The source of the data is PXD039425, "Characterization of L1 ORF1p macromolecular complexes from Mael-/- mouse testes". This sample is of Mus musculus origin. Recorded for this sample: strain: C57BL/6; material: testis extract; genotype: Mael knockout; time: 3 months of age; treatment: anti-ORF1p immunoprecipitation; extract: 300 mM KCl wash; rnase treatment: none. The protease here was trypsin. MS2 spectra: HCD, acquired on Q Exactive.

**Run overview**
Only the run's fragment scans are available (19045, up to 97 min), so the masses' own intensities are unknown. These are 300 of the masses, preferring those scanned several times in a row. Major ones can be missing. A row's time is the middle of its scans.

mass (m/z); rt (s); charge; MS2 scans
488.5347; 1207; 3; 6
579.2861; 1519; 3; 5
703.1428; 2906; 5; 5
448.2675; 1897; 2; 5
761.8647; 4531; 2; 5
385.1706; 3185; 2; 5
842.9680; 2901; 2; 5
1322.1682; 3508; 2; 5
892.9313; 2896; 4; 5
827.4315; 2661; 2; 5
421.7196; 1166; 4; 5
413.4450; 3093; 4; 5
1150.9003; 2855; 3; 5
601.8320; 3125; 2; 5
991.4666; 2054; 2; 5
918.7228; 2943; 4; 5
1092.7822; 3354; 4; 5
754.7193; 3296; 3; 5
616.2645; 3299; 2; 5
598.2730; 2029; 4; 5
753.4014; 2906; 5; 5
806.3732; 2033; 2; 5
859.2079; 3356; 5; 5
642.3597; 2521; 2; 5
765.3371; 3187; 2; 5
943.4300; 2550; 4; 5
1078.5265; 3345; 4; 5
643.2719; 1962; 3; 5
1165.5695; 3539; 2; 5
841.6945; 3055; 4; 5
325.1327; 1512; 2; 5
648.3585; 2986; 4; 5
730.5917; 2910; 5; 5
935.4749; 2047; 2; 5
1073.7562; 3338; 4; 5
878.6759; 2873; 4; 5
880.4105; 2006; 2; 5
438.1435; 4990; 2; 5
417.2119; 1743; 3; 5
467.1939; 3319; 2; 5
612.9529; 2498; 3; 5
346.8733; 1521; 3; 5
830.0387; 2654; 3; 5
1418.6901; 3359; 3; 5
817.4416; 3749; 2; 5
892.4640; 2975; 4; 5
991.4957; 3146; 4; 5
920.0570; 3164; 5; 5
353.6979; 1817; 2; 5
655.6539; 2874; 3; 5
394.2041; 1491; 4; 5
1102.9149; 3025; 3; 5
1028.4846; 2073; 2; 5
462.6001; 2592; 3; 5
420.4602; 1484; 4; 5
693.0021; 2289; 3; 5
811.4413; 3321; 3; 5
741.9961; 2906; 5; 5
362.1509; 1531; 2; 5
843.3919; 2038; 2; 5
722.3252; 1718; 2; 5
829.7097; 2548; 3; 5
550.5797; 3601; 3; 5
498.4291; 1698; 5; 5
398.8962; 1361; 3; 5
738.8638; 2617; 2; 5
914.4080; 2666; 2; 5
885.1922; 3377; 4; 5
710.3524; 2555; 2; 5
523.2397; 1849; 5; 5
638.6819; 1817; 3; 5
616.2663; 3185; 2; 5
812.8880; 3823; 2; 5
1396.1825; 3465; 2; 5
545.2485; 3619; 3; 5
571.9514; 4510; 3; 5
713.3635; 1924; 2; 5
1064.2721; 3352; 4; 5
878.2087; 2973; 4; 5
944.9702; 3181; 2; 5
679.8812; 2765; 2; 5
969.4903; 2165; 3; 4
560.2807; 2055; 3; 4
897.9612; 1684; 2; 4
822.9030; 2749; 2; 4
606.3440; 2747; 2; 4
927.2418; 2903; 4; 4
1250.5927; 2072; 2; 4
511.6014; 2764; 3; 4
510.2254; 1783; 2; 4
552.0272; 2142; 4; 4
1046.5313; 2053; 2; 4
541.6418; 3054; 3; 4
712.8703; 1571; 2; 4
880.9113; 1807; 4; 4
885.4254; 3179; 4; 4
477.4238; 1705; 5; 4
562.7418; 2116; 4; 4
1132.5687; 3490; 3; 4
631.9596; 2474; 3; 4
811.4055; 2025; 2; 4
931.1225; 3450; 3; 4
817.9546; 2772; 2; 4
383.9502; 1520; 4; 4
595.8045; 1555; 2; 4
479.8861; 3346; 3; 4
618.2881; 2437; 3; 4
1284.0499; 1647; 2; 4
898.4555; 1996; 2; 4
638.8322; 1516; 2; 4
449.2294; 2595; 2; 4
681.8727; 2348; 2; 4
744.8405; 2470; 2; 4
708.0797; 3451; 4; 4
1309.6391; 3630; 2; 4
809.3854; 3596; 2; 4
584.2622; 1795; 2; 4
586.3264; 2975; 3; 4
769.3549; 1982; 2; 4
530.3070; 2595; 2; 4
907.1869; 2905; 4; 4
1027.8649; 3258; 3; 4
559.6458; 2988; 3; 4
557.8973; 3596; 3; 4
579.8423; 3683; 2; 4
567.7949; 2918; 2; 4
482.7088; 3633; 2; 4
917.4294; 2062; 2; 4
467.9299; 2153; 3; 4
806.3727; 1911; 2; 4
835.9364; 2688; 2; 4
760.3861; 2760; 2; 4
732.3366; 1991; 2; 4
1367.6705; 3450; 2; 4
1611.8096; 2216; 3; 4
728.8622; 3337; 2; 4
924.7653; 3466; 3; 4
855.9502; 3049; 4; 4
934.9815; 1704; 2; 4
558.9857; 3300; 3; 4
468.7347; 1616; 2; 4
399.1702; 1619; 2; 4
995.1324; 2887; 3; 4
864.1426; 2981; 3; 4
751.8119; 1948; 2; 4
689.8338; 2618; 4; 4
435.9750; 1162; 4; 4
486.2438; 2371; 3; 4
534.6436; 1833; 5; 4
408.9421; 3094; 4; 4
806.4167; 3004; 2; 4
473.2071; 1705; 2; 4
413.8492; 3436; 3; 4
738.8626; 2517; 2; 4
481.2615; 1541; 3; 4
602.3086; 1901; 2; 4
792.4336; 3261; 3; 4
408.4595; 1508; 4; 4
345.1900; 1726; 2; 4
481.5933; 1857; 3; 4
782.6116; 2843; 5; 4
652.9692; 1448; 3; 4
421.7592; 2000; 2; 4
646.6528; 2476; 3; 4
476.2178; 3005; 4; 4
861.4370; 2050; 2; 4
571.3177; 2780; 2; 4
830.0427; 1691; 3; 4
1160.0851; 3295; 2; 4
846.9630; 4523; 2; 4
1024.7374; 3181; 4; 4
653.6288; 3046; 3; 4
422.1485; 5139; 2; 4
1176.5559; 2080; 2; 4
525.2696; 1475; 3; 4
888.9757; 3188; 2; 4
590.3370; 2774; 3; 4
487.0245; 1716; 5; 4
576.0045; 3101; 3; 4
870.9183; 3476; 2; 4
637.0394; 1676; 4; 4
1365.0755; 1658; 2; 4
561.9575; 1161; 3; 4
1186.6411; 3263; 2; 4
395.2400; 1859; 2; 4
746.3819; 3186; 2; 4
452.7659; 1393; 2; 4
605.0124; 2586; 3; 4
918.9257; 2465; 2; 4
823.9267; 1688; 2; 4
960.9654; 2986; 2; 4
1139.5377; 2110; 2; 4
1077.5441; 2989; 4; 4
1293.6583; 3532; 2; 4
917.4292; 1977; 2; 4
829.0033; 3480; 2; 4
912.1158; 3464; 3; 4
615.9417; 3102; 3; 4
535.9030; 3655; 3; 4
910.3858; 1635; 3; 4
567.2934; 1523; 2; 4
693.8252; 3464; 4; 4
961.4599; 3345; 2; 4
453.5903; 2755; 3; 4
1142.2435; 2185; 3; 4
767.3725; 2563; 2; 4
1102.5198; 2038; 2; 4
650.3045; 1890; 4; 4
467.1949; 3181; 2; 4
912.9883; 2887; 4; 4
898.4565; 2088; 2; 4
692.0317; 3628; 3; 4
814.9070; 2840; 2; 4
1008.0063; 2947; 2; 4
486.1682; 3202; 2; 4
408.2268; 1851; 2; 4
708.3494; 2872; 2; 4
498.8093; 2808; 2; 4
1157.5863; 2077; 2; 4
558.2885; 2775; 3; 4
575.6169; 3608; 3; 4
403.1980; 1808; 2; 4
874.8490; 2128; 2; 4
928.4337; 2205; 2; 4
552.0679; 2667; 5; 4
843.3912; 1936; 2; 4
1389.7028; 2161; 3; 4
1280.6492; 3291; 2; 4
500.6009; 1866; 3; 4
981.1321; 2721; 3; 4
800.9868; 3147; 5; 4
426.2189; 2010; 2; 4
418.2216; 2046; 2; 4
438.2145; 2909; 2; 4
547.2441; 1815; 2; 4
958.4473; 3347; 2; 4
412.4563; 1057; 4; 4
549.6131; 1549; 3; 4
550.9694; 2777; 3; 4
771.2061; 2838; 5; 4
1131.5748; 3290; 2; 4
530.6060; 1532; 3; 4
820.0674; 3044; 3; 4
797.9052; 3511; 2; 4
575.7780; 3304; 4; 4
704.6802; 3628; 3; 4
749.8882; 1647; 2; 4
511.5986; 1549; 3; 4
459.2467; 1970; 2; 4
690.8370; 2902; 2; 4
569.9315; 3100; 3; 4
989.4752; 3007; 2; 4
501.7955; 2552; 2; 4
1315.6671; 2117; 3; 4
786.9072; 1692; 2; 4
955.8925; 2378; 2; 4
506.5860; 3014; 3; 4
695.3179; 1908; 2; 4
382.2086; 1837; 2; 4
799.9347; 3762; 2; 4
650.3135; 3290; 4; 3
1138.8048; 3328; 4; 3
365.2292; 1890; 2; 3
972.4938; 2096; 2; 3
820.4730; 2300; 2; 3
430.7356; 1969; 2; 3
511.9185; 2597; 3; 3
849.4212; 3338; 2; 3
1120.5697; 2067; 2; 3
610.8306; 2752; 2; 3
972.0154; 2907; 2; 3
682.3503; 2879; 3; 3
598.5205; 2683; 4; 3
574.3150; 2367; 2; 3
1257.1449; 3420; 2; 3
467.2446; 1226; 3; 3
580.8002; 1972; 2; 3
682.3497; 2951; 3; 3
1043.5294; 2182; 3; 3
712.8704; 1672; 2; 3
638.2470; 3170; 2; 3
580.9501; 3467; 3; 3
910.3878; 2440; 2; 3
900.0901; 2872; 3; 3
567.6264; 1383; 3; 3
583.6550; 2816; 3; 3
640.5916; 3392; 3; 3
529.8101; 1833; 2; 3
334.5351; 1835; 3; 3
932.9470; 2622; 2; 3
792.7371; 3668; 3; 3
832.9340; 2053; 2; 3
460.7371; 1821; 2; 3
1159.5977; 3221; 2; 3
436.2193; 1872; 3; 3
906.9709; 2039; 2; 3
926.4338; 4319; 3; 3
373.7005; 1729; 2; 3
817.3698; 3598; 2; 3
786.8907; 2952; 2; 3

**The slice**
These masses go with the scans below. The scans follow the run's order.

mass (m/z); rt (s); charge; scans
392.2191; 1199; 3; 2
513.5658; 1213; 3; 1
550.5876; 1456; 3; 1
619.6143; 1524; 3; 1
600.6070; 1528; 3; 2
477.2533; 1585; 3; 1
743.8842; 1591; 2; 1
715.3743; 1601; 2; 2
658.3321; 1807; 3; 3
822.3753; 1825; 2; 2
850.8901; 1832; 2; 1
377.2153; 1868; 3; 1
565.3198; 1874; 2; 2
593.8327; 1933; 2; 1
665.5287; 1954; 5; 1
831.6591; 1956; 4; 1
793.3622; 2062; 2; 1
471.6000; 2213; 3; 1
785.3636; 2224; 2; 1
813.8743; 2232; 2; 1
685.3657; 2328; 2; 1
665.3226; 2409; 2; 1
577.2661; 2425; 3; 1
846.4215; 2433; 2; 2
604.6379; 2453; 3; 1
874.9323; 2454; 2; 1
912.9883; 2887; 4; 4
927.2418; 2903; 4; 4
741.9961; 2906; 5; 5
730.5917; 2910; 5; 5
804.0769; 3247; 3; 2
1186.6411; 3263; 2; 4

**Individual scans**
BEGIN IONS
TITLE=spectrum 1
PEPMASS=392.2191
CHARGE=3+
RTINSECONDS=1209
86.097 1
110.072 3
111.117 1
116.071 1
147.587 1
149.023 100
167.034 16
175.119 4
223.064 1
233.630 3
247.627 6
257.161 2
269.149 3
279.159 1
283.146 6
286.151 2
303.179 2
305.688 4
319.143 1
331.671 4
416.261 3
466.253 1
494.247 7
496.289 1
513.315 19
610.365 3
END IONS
Proposed sequence: HRAEAPPLQR (firm, 99%)
Peak labels: {"86.097": "immonium L/I", "110.072": "immonium H", "147.587": "b2²⁺", "175.119": "y1", "247.627": "b4²⁺", "257.161": "y4²⁺", "283.146": "b5²⁺", "286.151": "y2-NH3", "303.179": "y2", "305.688": "y5²⁺", "331.671": "b6²⁺", "416.261": "y3", "466.253": "a4", "494.247": "b4", "496.289": "y4-NH3", "513.315": "y4", "610.365": "y5"}

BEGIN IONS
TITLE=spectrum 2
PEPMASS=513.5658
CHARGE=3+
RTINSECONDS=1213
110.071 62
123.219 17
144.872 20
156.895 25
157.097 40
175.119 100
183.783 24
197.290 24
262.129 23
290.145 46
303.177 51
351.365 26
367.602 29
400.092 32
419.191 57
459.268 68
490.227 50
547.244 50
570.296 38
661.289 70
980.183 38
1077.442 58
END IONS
Proposed sequence: VGPAHSEAENGAEDR (firm, 99%)
Peak labels: {"110.071": "immonium H", "157.097": "b2", "175.119": "y1", "290.145": "y2", "419.191": "y3", "490.227": "y4", "547.244": "y5", "661.289": "y6", "1077.442": "y10"}

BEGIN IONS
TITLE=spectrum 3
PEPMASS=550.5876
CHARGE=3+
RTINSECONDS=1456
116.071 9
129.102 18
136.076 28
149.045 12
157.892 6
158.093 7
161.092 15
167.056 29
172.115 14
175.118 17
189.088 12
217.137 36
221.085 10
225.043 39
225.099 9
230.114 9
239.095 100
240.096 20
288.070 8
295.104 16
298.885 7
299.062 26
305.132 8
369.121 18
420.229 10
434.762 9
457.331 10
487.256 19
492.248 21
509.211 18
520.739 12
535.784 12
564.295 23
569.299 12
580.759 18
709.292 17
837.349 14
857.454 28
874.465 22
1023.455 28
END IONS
Proposed sequence: TSTSLHSVQAESC[Carbamidomethyl]SR (firm, 99%)
Peak labels: {"158.093": "y1-NH3", "161.092": "a2", "175.118": "y1", "189.088": "b2", "509.211": "y4", "580.759": "y10²⁺", "709.292": "y6", "837.349": "y7", "1023.455": "y9"}

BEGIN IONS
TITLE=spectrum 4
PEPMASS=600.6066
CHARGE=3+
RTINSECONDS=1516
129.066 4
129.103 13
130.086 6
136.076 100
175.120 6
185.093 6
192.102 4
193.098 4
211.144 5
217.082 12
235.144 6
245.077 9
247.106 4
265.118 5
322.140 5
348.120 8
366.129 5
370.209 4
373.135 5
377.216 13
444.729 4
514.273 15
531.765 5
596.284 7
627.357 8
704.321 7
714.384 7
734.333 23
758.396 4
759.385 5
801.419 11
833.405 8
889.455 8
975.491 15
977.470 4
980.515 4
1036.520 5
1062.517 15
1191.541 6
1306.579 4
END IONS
Proposed sequence: AGYTTDESSSSSLHTTR (firm, 99%)
Peak labels: {"129.066": "b2", "136.076": "immonium Y", "175.120": "y1", "217.082": "int. TD", "245.077": "int. DE", "247.106": "int. YT-H2O", "265.118": "int. YT", "322.140": "int. GYT", "377.216": "y3", "444.729": "y8²⁺", "514.273": "y4", "531.765": "y10²⁺", "596.284": "y11²⁺", "627.357": "y5", "704.321": "y13²⁺", "714.384": "y6", "801.419": "y7", "975.491": "y9", "1062.517": "y10", "1191.541": "y11", "1306.579": "y12"}

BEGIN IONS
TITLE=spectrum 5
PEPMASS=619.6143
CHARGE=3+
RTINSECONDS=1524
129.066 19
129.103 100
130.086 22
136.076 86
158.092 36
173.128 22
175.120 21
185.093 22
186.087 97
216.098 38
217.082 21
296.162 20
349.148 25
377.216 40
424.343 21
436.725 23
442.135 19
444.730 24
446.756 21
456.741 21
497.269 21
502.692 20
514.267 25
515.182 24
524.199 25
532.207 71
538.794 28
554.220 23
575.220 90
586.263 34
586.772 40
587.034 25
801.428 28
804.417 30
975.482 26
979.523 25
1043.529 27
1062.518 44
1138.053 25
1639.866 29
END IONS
Against scan 4, the neutral mass is about 57.02 Da heavier. The peaks in common include scan 4's y1, y3, y4, y7, y8²⁺, y9 and y10. Moved by the same mass: that scan's b2 to 186.087.
Proposed sequence: [Carbamidomethyl]-AGYTTDESSSSSLHTTR (good, 85%); alternatively other (speculative, 15%)
Peak labels: {"129.066": "b1", "136.076": "immonium Y", "158.092": "a2", "175.120": "y1", "186.087": "b2", "349.148": "b3", "377.216": "y3", "444.730": "y8²⁺", "514.267": "y4", "801.428": "y7", "975.482": "y9", "1062.518": "y10"}

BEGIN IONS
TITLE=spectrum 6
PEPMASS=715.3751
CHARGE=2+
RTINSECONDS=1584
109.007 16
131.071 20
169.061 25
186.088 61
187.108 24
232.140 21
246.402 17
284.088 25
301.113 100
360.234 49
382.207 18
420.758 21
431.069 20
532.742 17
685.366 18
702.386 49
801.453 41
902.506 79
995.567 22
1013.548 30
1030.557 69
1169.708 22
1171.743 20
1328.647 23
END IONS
Proposed sequence: GQDVQTVNIDGRK (firm, 99%)
Peak labels: {"169.061": "b2-NH3", "186.088": "b2", "284.088": "b3-NH3", "301.113": "b3", "360.234": "y3", "685.366": "y6-NH3", "702.386": "y6", "801.453": "y7", "902.506": "y8", "1030.557": "y9"}

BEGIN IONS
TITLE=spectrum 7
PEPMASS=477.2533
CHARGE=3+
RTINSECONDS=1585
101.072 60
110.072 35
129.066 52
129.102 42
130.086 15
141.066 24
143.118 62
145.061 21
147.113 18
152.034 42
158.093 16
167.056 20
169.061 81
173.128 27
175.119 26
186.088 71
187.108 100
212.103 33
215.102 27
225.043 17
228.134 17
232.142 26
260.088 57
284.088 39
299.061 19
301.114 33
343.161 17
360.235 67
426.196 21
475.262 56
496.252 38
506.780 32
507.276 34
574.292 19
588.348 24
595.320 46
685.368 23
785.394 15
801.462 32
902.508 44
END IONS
Same neutral mass as scan 6, at another charge and at about the same time. The peaks in common include that scan's b2, b3, y3, y7 and y8.
Proposed sequence: GQDVQTVNIDGRK (firm, 99%)
Peak labels: {"101.072": "immonium Q", "129.102": "y1-H2O", "130.086": "y1-NH3", "147.113": "y1", "158.093": "a2", "169.061": "b2-NH3", "186.088": "b2", "187.108": "int. DV-CO", "215.102": "int. DV", "228.134": "int. VQ", "284.088": "b3-NH3", "301.114": "b3", "343.161": "int. QDV", "360.235": "y3", "475.262": "y4", "506.780": "y9-H2O²⁺", "507.276": "y9-NH3²⁺", "588.348": "y5", "685.368": "y6-NH3", "801.462": "y7", "902.508": "y8"}

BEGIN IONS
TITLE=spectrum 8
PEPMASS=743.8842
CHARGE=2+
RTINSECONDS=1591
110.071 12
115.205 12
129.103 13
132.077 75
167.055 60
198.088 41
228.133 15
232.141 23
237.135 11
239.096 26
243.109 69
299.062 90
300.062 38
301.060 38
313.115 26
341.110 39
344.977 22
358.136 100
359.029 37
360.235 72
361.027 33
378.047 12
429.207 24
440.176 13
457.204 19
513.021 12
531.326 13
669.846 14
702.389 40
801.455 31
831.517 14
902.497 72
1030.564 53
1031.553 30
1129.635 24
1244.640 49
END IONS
Proposed sequence: [Carbamidomethyl]-GQDVQTVNIDGRK (tentative, 45%); alternatively other (tentative, 55%)
Peak labels: {"129.103": "y1-H2O", "228.133": "int. VQ", "243.109": "b2", "341.110": "b3-NH3", "358.136": "b3", "360.235": "y3", "429.207": "a4", "440.176": "b4-NH3", "457.204": "b4", "702.389": "y6", "801.455": "y7", "902.497": "y8", "1030.564": "y9", "1129.635": "y10"}

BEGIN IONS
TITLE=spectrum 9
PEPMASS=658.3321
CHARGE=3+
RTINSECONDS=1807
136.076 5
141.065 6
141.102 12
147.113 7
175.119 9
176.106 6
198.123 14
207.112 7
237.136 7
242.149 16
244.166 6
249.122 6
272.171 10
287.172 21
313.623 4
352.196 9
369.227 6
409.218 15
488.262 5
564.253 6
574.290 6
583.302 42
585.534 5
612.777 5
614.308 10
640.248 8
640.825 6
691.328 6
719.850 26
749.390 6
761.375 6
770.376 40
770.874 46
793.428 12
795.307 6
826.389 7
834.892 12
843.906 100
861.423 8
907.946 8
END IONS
Proposed sequence: unknown

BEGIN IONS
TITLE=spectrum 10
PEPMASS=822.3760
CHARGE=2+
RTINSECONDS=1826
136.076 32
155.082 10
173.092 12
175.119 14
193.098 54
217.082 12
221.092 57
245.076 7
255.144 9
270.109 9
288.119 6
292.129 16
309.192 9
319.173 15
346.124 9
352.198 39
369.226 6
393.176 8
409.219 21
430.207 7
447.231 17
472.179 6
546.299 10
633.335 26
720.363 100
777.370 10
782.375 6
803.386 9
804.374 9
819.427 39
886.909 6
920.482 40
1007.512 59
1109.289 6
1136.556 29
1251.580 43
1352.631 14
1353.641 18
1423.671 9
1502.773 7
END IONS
Proposed sequence: GYATDESTVSSVQGSR (firm, 99%)
Peak labels: {"136.076": "immonium Y", "155.082": "int. AT-H2O", "173.092": "int. AT", "175.119": "y1", "193.098": "a2", "217.082": "int. TD", "221.092": "b2", "245.076": "int. DE", "270.109": "int. ATD-H2O", "288.119": "int. ATD", "292.129": "b3", "319.173": "y3", "346.124": "int. TDE", "393.176": "b4", "430.207": "y4-NH3", "447.231": "y4", "546.299": "y5", "633.335": "y6", "720.363": "y7", "819.427": "y8", "920.482": "y9", "1007.512": "y10", "1136.556": "y11", "1251.580": "y12", "1352.631": "y13", "1353.641": "y13 iso1", "1423.671": "y14"}

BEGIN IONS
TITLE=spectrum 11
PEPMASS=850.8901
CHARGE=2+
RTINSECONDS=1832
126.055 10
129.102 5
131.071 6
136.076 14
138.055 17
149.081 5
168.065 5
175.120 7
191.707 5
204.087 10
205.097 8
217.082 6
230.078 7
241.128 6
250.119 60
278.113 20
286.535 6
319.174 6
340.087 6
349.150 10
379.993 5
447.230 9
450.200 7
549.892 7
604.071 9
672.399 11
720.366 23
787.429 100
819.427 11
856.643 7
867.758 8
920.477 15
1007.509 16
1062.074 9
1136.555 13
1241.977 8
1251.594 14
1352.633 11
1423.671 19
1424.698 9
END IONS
Against scan 10, the neutral mass is about 57.03 Da heavier. Recurring here: that scan's y7, y8, y9, y10, y11, y12, y13 and y14. Shifted by that mass: that scan's b2 to 278.113, b3 to 349.150, b4 to 450.200.
Proposed sequence: [Carbamidomethyl]-GYATDESTVSSVQGSR (fair, 70%); alternatively other (speculative, 30%)
Peak labels: {"136.076": "immonium Y", "175.120": "y1", "217.082": "int. TD", "250.119": "a2", "278.113": "b2", "319.174": "y3", "349.150": "b3", "447.230": "y4", "450.200": "b4", "720.366": "y7", "819.427": "y8", "920.477": "y9", "1007.509": "y10", "1136.555": "y11", "1251.594": "y12", "1352.633": "y13", "1423.671": "y14"}

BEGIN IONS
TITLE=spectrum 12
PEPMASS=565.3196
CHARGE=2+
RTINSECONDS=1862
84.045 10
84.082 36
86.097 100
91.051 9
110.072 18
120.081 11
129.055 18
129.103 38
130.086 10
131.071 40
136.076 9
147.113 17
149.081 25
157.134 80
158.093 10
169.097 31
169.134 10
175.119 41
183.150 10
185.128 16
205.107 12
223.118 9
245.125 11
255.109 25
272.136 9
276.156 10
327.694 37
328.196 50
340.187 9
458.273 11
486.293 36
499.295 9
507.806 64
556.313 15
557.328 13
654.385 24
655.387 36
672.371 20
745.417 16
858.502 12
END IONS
Proposed sequence: DRLSSLPVSR (firm, 99%)
Peak labels: {"86.097": "immonium L/I", "158.093": "y1-NH3", "175.119": "y1", "245.125": "y2-NH3", "255.109": "b2-NH3", "272.136": "b2", "458.273": "y4", "499.295": "y9-NH3²⁺", "507.806": "y9²⁺", "556.313": "p-H2O²⁺", "672.371": "b6", "745.417": "y7", "858.502": "y8"}

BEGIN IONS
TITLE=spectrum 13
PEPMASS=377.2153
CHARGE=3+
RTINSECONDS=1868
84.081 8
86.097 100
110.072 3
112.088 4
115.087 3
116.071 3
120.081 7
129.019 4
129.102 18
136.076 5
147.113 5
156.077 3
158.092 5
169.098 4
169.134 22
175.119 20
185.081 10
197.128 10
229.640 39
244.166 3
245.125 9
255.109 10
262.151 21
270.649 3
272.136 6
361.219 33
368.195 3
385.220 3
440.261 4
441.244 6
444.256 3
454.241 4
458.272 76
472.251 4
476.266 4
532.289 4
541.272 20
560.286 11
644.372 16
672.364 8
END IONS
Same neutral mass as scan 12, in a different charge state and at about the same time. Shared peaks include scan 12's b2, b6, y1 and y4.
Proposed sequence: DRLSSLPVSR (firm, 99%)
Peak labels: {"86.097": "immonium L/I", "112.088": "immonium R-NH3", "158.092": "y1-NH3", "169.134": "int. PV-CO", "175.119": "y1", "197.128": "int. PV", "229.640": "y4²⁺", "245.125": "y2-NH3", "255.109": "b2-NH3", "262.151": "y2", "272.136": "b2", "361.219": "y3", "368.195": "b3-NH3", "385.220": "b3", "440.261": "y4-H2O", "441.244": "y4-NH3", "444.256": "a4", "454.241": "b4-H2O", "458.272": "y4", "472.251": "b4", "541.272": "b5-H2O", "644.372": "a6", "672.364": "b6"}

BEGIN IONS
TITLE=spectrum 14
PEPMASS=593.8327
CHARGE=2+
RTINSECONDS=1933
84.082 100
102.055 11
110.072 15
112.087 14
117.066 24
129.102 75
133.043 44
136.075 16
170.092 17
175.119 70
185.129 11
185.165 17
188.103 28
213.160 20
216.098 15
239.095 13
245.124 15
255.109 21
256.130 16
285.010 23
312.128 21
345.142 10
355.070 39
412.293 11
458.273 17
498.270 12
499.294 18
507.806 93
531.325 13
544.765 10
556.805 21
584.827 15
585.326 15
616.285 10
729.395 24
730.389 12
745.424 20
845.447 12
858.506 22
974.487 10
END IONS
Proposed sequence: [Carbamidomethyl]-DRLSSLPVSR (tentative, 45%); alternatively D[Carbamidomethyl]RLSSLPVSR (tentative, 45%)
These differ only in where the modification sits.
Peak labels, assuming the first: {"112.087": "immonium R-NH3", "175.119": "y1", "245.124": "y2-NH3", "312.128": "b2-NH3", "458.273": "y4", "499.294": "y9-NH3²⁺", "507.806": "y9²⁺", "584.827": "p-H2O²⁺", "585.326": "p-H2O²⁺ iso1", "729.395": "b6", "745.424": "y7", "858.506": "y8"}

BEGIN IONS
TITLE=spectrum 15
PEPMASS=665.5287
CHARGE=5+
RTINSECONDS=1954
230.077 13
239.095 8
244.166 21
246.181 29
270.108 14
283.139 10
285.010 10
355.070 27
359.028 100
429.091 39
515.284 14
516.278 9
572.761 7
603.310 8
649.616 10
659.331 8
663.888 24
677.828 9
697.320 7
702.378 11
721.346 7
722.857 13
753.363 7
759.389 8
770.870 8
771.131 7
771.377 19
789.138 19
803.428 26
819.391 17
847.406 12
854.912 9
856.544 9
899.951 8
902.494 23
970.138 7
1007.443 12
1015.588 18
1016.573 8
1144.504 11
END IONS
Proposed sequence: ATAAEVLKHQEETAHAPGQPLHC[Carbamidomethyl]STGSPGDVK (tentative, 60%); alternatively other (tentative, 40%)
Peak labels: {"246.181": "y2", "515.284": "y5", "516.278": "b10-H2O²⁺", "572.761": "y11²⁺", "659.331": "y7", "677.828": "y13²⁺", "847.406": "y9", "1007.443": "y10", "1144.504": "y11"}

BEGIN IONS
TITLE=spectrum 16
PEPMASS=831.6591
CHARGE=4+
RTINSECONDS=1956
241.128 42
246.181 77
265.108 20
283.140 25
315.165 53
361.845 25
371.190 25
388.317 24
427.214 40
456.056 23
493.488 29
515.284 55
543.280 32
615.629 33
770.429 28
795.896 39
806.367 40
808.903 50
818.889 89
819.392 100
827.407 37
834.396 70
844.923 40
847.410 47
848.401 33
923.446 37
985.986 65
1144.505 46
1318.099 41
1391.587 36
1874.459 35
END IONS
Proposed sequence: ATAAEVLKHQEETAHAPGQPLHC[Carbamidomethyl]STGSPGDVK (good, 90%)
Peak labels: {"246.181": "y2", "283.140": "int. PGQ", "315.165": "b4", "371.190": "int. AAEV", "515.284": "y5", "543.280": "b6", "615.629": "y18³⁺", "808.903": "b15²⁺", "818.889": "y16²⁺", "819.392": "y16²⁺ iso1", "827.407": "p-NH3⁴⁺", "847.410": "y9", "1144.505": "y11"}

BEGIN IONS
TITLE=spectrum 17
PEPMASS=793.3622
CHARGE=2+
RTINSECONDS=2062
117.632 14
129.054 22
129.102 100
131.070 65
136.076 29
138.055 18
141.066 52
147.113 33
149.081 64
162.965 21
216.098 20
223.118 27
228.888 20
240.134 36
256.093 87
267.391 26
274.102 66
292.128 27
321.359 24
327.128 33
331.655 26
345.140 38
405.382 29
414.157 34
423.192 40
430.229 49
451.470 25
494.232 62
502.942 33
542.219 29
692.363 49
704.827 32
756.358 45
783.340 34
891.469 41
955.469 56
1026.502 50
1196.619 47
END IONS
Proposed sequence: GTDASQAAQYVAM[Oxidation]EK (firm, 99%)
Peak labels: {"129.102": "y1-H2O", "136.076": "immonium Y", "141.066": "b2-H2O", "147.113": "y1", "216.098": "int. SQ", "256.093": "b3-H2O", "274.102": "b3", "292.128": "int. QY", "327.128": "b4-H2O", "345.140": "b4", "414.157": "b5-H2O", "423.192": "y3", "430.229": "y4-CH4SO", "494.232": "y4", "542.219": "b6-H2O", "692.363": "y6-CH4SO", "756.358": "y6", "955.469": "y8", "1026.502": "y9"}

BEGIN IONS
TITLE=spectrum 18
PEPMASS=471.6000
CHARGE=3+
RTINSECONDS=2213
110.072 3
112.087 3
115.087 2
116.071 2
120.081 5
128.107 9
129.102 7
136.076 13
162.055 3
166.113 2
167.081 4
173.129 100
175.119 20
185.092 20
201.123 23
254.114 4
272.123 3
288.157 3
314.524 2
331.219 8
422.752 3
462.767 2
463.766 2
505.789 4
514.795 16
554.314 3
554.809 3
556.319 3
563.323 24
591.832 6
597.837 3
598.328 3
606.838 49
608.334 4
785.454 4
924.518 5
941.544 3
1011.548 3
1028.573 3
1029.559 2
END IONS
Proposed sequence: SISPSPSAILERR (firm, 99%)
Peak labels: {"112.087": "immonium R-NH3", "166.113": "y2²⁺", "167.081": "int. SP-H2O", "173.129": "a2", "175.119": "y1", "185.092": "int. SP", "201.123": "b2", "254.114": "int. SPS-H2O", "272.123": "int. SPS", "288.157": "b3", "331.219": "y2", "422.752": "y7²⁺", "462.767": "y8-NH3²⁺", "505.789": "y9-H2O²⁺", "514.795": "y9²⁺", "554.314": "y10-H2O²⁺", "554.809": "y10-NH3²⁺", "556.319": "y4-NH3", "563.323": "y10²⁺", "597.837": "y11-H2O²⁺", "598.328": "y11-NH3²⁺", "606.838": "y11²⁺", "924.518": "y8-NH3", "941.544": "y8", "1011.548": "y9-NH3", "1028.573": "y9"}

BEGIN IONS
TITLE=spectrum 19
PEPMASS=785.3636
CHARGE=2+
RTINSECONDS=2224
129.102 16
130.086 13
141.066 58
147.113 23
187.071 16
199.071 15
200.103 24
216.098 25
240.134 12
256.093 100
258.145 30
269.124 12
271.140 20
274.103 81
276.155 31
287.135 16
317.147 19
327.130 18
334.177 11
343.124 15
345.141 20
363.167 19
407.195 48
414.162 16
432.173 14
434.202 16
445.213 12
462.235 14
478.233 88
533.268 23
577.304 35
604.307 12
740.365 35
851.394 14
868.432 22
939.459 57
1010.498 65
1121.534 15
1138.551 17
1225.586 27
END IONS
Against scan 17, this peptide measures about 16.00 Da lighter. The peaks in common include that scan's b3, b4 and y1. Shifted by that mass: that scan's y3 to 407.195, y4 to 478.233, y6 to 740.365, y8 to 939.459, y9 to 1010.498.
Proposed sequence: GTDASQAAQYVAMEK (firm, 99%)
Peak labels: {"129.102": "y1-H2O", "130.086": "y1-NH3", "141.066": "b2-H2O", "147.113": "y1", "187.071": "int. DA", "200.103": "int. QA", "216.098": "int. SQ", "256.093": "b3-H2O", "258.145": "y2-H2O", "269.124": "int. ASQ-H2O", "271.140": "int. QAA", "274.103": "b3", "276.155": "y2", "287.135": "int. ASQ", "317.147": "a4", "327.130": "b4-H2O", "334.177": "int. YVA", "345.141": "b4", "363.167": "int. AQY", "407.195": "y3", "414.162": "b5-H2O", "432.173": "b5", "434.202": "int. AAQY", "462.235": "int. AQYV", "478.233": "y4", "577.304": "y5", "740.365": "y6", "851.394": "y7-NH3", "939.459": "y8", "1010.498": "y9", "1121.534": "y10-NH3", "1138.551": "y10", "1225.586": "y11"}

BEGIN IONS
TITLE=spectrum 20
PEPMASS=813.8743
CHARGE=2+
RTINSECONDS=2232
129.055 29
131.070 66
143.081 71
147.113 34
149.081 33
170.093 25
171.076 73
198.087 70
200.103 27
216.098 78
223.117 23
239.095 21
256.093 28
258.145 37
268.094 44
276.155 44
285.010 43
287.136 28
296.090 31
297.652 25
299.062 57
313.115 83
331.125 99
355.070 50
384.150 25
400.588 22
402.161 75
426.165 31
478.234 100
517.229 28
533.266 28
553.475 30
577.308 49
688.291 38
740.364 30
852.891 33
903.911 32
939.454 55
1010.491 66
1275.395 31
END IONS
Against scan 19, this peptide measures about 57.02 Da heavier. The peaks in common include scan 19's y1, y2, y4, y5, y6, y8 and y9. Moved by the same mass: scan 19's b3 to 331.125, b4 to 402.161.
Proposed sequence: [Carbamidomethyl]-GTDASQAAQYVAMEK (fair, 75%); alternatively other (speculative, 25%)
Peak labels: {"143.081": "int. AA", "147.113": "y1", "198.087": "b2-H2O", "200.103": "int. QA", "216.098": "b2", "258.145": "y2-H2O", "276.155": "y2", "287.136": "int. ASQ", "313.115": "b3-H2O", "331.125": "b3", "384.150": "b4-H2O", "402.161": "b4", "478.234": "y4", "577.308": "y5", "688.291": "b7", "740.364": "y6", "939.454": "y8", "1010.491": "y9"}

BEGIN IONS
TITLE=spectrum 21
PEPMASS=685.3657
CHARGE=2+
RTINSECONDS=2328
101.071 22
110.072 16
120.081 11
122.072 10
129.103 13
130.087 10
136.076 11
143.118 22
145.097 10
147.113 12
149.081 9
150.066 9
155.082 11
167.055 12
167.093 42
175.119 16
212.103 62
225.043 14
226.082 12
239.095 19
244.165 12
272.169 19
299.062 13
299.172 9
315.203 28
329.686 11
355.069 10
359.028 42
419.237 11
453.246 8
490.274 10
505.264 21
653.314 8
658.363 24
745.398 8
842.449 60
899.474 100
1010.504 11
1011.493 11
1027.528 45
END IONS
Proposed sequence: ATGLQGPSPAAFPR (firm, 99%)
Peak labels: {"101.071": "immonium Q", "120.081": "immonium F", "145.097": "a2", "155.082": "b2-H2O", "175.119": "y1", "212.103": "b3-H2O", "272.169": "y2", "299.172": "int. GLQ", "419.237": "y3", "453.246": "b5-H2O", "490.274": "y4", "505.264": "y10-H2O²⁺", "658.363": "y6", "745.398": "y7", "842.449": "y8", "899.474": "y9", "1010.504": "y10-NH3", "1027.528": "y10"}

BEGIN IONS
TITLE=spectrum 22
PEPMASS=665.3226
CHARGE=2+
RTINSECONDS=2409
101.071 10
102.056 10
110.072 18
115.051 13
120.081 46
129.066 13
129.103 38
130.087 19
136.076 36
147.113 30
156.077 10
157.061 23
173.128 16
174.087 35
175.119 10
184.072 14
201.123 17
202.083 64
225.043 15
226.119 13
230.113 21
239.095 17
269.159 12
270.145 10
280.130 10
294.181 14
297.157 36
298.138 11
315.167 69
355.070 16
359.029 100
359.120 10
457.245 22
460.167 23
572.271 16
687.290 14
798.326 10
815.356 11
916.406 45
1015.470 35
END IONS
Proposed sequence: NSLVTQDDYFK (firm, 99%)
Peak labels: {"101.071": "immonium Q", "120.081": "immonium F", "129.103": "y1-H2O", "130.087": "y1-NH3", "136.076": "immonium Y", "147.113": "y1", "173.128": "int. SL-CO", "174.087": "a2", "184.072": "b2-H2O", "201.123": "int. SL", "202.083": "b2", "230.113": "int. TQ", "294.181": "y2", "297.157": "b3-H2O", "298.138": "b3-NH3", "315.167": "b3", "359.120": "int. QDD", "457.245": "y3", "460.167": "int. TQDD", "572.271": "y4", "798.326": "y6-NH3", "815.356": "y6", "916.406": "y7", "1015.470": "y8"}

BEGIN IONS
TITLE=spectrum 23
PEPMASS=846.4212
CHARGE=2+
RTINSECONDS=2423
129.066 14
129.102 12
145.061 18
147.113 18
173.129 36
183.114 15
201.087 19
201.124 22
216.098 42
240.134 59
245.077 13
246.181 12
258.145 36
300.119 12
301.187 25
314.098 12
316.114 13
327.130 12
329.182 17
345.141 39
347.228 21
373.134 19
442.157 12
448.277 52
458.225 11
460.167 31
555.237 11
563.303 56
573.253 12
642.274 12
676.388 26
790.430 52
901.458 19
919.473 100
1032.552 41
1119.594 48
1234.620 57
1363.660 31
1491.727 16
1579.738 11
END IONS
Proposed sequence: ISGAEDSIENIDTTVK (firm, 99%)
Peak labels: {"129.066": "int. GA", "129.102": "y1-H2O", "145.061": "int. SG", "147.113": "y1", "173.129": "a2", "183.114": "b2-H2O", "201.087": "int. AE", "201.124": "b2", "216.098": "int. SGA", "240.134": "b3-H2O", "245.077": "int. ED", "246.181": "y2", "258.145": "b3", "301.187": "a4", "316.114": "int. AED", "329.182": "b4", "345.141": "int. SGAE", "347.228": "y3", "373.134": "int. GAED", "448.277": "y4", "458.225": "b5", "555.237": "b6-H2O", "563.303": "y5", "573.253": "b6", "642.274": "b7-H2O", "676.388": "y6", "790.430": "y7", "901.458": "y8-H2O", "919.473": "y8", "1032.552": "y9", "1119.594": "y10", "1234.620": "y11", "1363.660": "y12", "1491.727": "y14"}

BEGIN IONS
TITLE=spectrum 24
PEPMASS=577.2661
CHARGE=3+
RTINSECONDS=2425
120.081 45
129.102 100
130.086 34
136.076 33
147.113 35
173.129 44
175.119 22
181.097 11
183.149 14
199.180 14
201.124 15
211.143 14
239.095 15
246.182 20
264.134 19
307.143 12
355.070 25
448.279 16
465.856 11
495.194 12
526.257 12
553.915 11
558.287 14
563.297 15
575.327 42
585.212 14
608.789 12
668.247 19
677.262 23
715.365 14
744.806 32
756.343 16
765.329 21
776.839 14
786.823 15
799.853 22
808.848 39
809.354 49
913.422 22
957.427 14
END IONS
Proposed sequence: ISGAEDSIENIDTTVK and a calcium ion in place of two protons (+37.947 Da), position not fixed by the fragments (tentative, 40%); alternatively other (tentative, 60%)
Peak labels: {"129.102": "y1-H2O", "130.086": "y1-NH3", "147.113": "y1", "173.129": "a2", "201.124": "b2", "246.182": "y2", "448.279": "y4", "563.297": "y5", "756.343": "y14-H2O²⁺", "765.329": "y14²⁺", "799.853": "y15-H2O²⁺", "808.848": "y15²⁺", "809.354": "y15²⁺ iso1", "957.427": "y8"}

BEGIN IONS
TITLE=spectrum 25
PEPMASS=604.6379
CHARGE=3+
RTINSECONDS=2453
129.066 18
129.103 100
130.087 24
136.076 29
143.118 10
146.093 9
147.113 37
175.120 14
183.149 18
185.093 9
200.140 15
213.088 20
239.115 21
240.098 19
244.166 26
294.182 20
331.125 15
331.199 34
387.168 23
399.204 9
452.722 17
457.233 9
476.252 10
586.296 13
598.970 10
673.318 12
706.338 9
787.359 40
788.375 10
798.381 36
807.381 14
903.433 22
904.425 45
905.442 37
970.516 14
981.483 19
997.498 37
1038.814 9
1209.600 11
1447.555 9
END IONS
Proposed sequence: QQFAKPDPLNSEYFK (firm, 99%)
Peak labels: {"129.103": "y1-H2O", "130.087": "y1-NH3", "136.076": "immonium Y", "147.113": "y1", "239.115": "b2-H2O", "240.098": "b2-NH3", "294.182": "y2", "331.125": "int. NSE", "387.168": "b3-NH3", "399.204": "b7-H2O²⁺", "586.296": "y4", "598.970": "p-NH3³⁺", "673.318": "y5", "787.359": "y6", "798.381": "b7-NH3", "997.498": "y8"}

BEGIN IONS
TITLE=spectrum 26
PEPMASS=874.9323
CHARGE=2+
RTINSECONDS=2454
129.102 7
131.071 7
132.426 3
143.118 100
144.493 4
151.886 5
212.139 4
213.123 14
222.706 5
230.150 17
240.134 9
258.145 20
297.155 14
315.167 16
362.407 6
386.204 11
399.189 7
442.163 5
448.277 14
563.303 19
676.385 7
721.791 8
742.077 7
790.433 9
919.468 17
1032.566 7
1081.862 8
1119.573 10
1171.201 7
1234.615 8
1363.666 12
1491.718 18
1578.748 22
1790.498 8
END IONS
Against scan 23, this peptide measures about 57.02 Da heavier. Shared peaks include scan 23's y5, y6, y7, y8, y9, y11, y12 and y14. Shifted by that mass: that scan's b2 to 258.145, b3 to 315.167, b4 to 386.204.
Proposed sequence: [Carbamidomethyl]-ISGAEDSIENIDTTVK (good, 85%); alternatively other (speculative, 15%)
Peak labels: {"129.102": "y1-H2O", "143.118": "a1", "230.150": "a2", "240.134": "b2-H2O", "258.145": "b2", "297.155": "b3-H2O", "315.167": "b3", "386.204": "b4", "448.277": "y4", "563.303": "y5", "676.385": "y6", "790.433": "y7", "919.468": "y8", "1032.566": "y9", "1234.615": "y11", "1363.666": "y12", "1491.718": "y14", "1578.748": "y15"}

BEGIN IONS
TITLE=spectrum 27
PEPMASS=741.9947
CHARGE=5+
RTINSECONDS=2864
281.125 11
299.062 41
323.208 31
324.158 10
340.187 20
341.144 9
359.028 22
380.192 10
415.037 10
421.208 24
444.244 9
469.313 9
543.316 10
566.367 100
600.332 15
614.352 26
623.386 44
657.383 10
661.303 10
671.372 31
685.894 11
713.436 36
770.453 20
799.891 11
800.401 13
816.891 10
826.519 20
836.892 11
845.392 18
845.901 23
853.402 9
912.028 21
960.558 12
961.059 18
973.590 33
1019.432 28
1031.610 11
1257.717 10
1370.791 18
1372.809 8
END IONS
Proposed sequence: unidentified

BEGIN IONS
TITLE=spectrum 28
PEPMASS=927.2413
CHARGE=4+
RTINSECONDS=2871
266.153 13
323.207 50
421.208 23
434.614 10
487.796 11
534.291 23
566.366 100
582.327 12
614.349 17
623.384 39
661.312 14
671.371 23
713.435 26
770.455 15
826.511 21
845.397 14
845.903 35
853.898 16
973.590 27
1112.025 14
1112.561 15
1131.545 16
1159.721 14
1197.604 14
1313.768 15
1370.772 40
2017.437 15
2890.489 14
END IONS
Proposed sequence: [Carbamidomethyl]-VDKTVAPSTC[Carbamidomethyl]SKPTC[Carbamidomethyl]PPPELLGGPSVFIFPPKPK (speculative, 20%); alternatively VDK[Carbamidomethyl]TVAPSTC[Carbamidomethyl]SKPTC[Carbamidomethyl]PPPELLGGPSVFIFPPKPK (speculative, 10%); alternatively other (fair, 70%)
These differ only in where the modification sits.
Peak labels, assuming the first: {"323.207": "int. PPK", "421.208": "int. PPPE", "534.291": "int. PPPEL", "566.366": "y5", "582.327": "b5-H2O", "671.371": "b6", "713.435": "y6", "826.511": "y7", "845.397": "b15²⁺", "973.590": "y8", "1112.025": "b20²⁺", "1313.768": "y12", "1370.772": "y13"}

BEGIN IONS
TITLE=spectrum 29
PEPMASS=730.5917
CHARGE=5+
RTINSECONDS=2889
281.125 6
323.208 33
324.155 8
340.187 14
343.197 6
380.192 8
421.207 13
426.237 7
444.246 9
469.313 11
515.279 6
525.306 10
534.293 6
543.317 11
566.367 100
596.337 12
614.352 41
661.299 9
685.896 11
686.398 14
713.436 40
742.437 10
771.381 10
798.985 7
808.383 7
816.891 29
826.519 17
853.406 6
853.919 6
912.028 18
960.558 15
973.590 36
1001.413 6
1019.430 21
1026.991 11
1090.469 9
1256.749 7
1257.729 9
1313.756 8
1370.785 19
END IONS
Proposed sequence: VDKTVAPSTC[Carbamidomethyl]SKPTC[Carbamidomethyl]PPPELLGGPSVFIFPPKPK (firm, 99%)
Peak labels: {"323.208": "int. PPK", "324.155": "int. PPE", "340.187": "int. PEL", "343.197": "b3", "421.207": "int. PPPE", "426.237": "b4-H2O", "444.246": "b4", "469.313": "y4", "525.306": "b5-H2O", "534.293": "int. PPPEL", "543.317": "b5", "566.367": "y5", "596.337": "b6-H2O", "614.352": "b6", "661.299": "int. PSTC[Carbamidomethyl]SK", "685.896": "y13²⁺", "686.398": "y13²⁺ iso1", "713.436": "y6", "742.437": "y14²⁺", "798.985": "y15²⁺", "808.383": "b15-NH3²⁺", "816.891": "b15²⁺", "826.519": "y7", "912.028": "y17²⁺", "960.558": "y18²⁺", "973.590": "y8", "1026.991": "b19²⁺", "1256.749": "y11", "1313.756": "y12", "1370.785": "y13"}

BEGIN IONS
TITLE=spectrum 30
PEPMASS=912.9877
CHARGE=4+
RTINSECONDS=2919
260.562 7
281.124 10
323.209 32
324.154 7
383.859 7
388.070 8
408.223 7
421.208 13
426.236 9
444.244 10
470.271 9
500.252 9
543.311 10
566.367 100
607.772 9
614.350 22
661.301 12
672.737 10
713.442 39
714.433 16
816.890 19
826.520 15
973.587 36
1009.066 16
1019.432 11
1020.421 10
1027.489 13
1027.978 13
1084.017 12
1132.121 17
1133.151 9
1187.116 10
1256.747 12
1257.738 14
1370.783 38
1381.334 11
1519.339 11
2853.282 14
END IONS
Same neutral mass as scan 29, in a different charge state. The peaks in common include that scan's b6, b15²⁺, y5, y6, y7, y8, y11 and y13.
Proposed sequence: VDKTVAPSTC[Carbamidomethyl]SKPTC[Carbamidomethyl]PPPELLGGPSVFIFPPKPK (good, 90%)
Peak labels: {"323.209": "int. PPK", "324.154": "int. PPE", "421.208": "int. PPPE", "426.236": "b4-H2O", "444.244": "b4", "543.311": "b5", "566.367": "y5", "614.350": "b6", "661.301": "int. PSTC[Carbamidomethyl]SK", "713.442": "y6", "816.890": "b15²⁺", "826.520": "y7", "973.587": "y8", "1009.066": "y19²⁺", "1256.747": "y11", "1370.783": "y13"}

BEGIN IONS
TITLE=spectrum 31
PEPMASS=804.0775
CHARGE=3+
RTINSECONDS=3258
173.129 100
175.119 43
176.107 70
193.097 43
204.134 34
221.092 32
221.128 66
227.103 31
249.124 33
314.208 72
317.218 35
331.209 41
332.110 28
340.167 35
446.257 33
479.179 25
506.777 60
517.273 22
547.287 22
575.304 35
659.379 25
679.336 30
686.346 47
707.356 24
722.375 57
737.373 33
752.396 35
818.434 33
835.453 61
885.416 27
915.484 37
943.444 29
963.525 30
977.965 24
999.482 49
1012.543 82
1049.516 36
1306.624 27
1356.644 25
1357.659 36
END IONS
Proposed sequence: SLLVLDEVPPAPEPPTSISPASR and a calcium ion in place of two protons (+37.947 Da), position not fixed by the fragments (tentative, 40%); alternatively other (tentative, 60%)
Peak labels: {"173.129": "a2", "175.119": "y1", "314.208": "b3", "506.777": "y10²⁺", "517.273": "y5", "679.336": "b6", "737.373": "y21³⁺", "752.396": "y15²⁺", "818.434": "y8", "915.484": "y9", "999.482": "y19²⁺", "1012.543": "y10"}

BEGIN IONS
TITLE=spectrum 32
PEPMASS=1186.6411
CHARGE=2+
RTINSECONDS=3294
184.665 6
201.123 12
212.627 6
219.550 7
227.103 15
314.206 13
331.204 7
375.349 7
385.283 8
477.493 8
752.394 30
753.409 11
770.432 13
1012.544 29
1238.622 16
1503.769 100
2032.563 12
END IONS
Proposed sequence: SLLVLDEVPPAPEPPTSISPASR (good, 90%)
Peak labels: {"201.123": "b2", "227.103": "int. PE", "314.206": "b3", "752.394": "y15²⁺", "770.432": "b7", "1012.544": "y10", "1238.622": "y12", "1503.769": "y15"}

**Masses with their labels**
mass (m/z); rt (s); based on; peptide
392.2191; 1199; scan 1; HRAEAPPLQR
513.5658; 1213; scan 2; VGPAHSEAENGAEDR
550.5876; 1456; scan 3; TSTSLHSVQAESC[Carbamidomethyl]SR
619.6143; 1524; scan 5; [Carbamidomethyl]-AGYTTDESSSSSLHTTR
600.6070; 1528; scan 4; AGYTTDESSSSSLHTTR
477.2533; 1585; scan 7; GQDVQTVNIDGRK
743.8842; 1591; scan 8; [Carbamidomethyl]-GQDVQTVNIDGRK (only a guess)
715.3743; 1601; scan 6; GQDVQTVNIDGRK
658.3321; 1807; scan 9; unlabelled
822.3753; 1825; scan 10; GYATDESTVSSVQGSR
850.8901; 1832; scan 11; [Carbamidomethyl]-GYATDESTVSSVQGSR (uncertain)
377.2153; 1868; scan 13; DRLSSLPVSR
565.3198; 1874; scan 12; DRLSSLPVSR
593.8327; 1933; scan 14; [Carbamidomethyl]-DRLSSLPVSR (site uncertain)
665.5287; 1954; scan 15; ATAAEVLKHQEETAHAPGQPLHC[Carbamidomethyl]STGSPGDVK (uncertain)
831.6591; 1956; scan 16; ATAAEVLKHQEETAHAPGQPLHC[Carbamidomethyl]STGSPGDVK
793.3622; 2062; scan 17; GTDASQAAQYVAM[Oxidation]EK
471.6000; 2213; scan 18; SISPSPSAILERR
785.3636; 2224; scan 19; GTDASQAAQYVAMEK
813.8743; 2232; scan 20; [Carbamidomethyl]-GTDASQAAQYVAMEK (uncertain)
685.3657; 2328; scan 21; ATGLQGPSPAAFPR
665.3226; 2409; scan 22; NSLVTQDDYFK
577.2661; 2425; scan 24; ISGAEDSIENIDTTVK, carrying a calcium ion in place of two protons (+37.947 Da) at an undetermined site (only a guess)
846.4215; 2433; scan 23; ISGAEDSIENIDTTVK
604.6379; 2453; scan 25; QQFAKPDPLNSEYFK
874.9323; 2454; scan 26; [Carbamidomethyl]-ISGAEDSIENIDTTVK
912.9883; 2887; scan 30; VDKTVAPSTC[Carbamidomethyl]SKPTC[Carbamidomethyl]PPPELLGGPSVFIFPPKPK
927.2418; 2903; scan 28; [Carbamidomethyl]-VDKTVAPSTC[Carbamidomethyl]SKPTC[Carbamidomethyl]PPPELLGGPSVFIFPPKPK (only a guess)
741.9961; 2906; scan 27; unlabelled
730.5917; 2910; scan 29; VDKTVAPSTC[Carbamidomethyl]SKPTC[Carbamidomethyl]PPPELLGGPSVFIFPPKPK
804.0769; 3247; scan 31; SLLVLDEVPPAPEPPTSISPASR and a calcium ion in place of two protons (+37.947 Da), position not fixed by the fragments (only a guess)
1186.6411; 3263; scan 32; SLLVLDEVPPAPEPPTSISPASR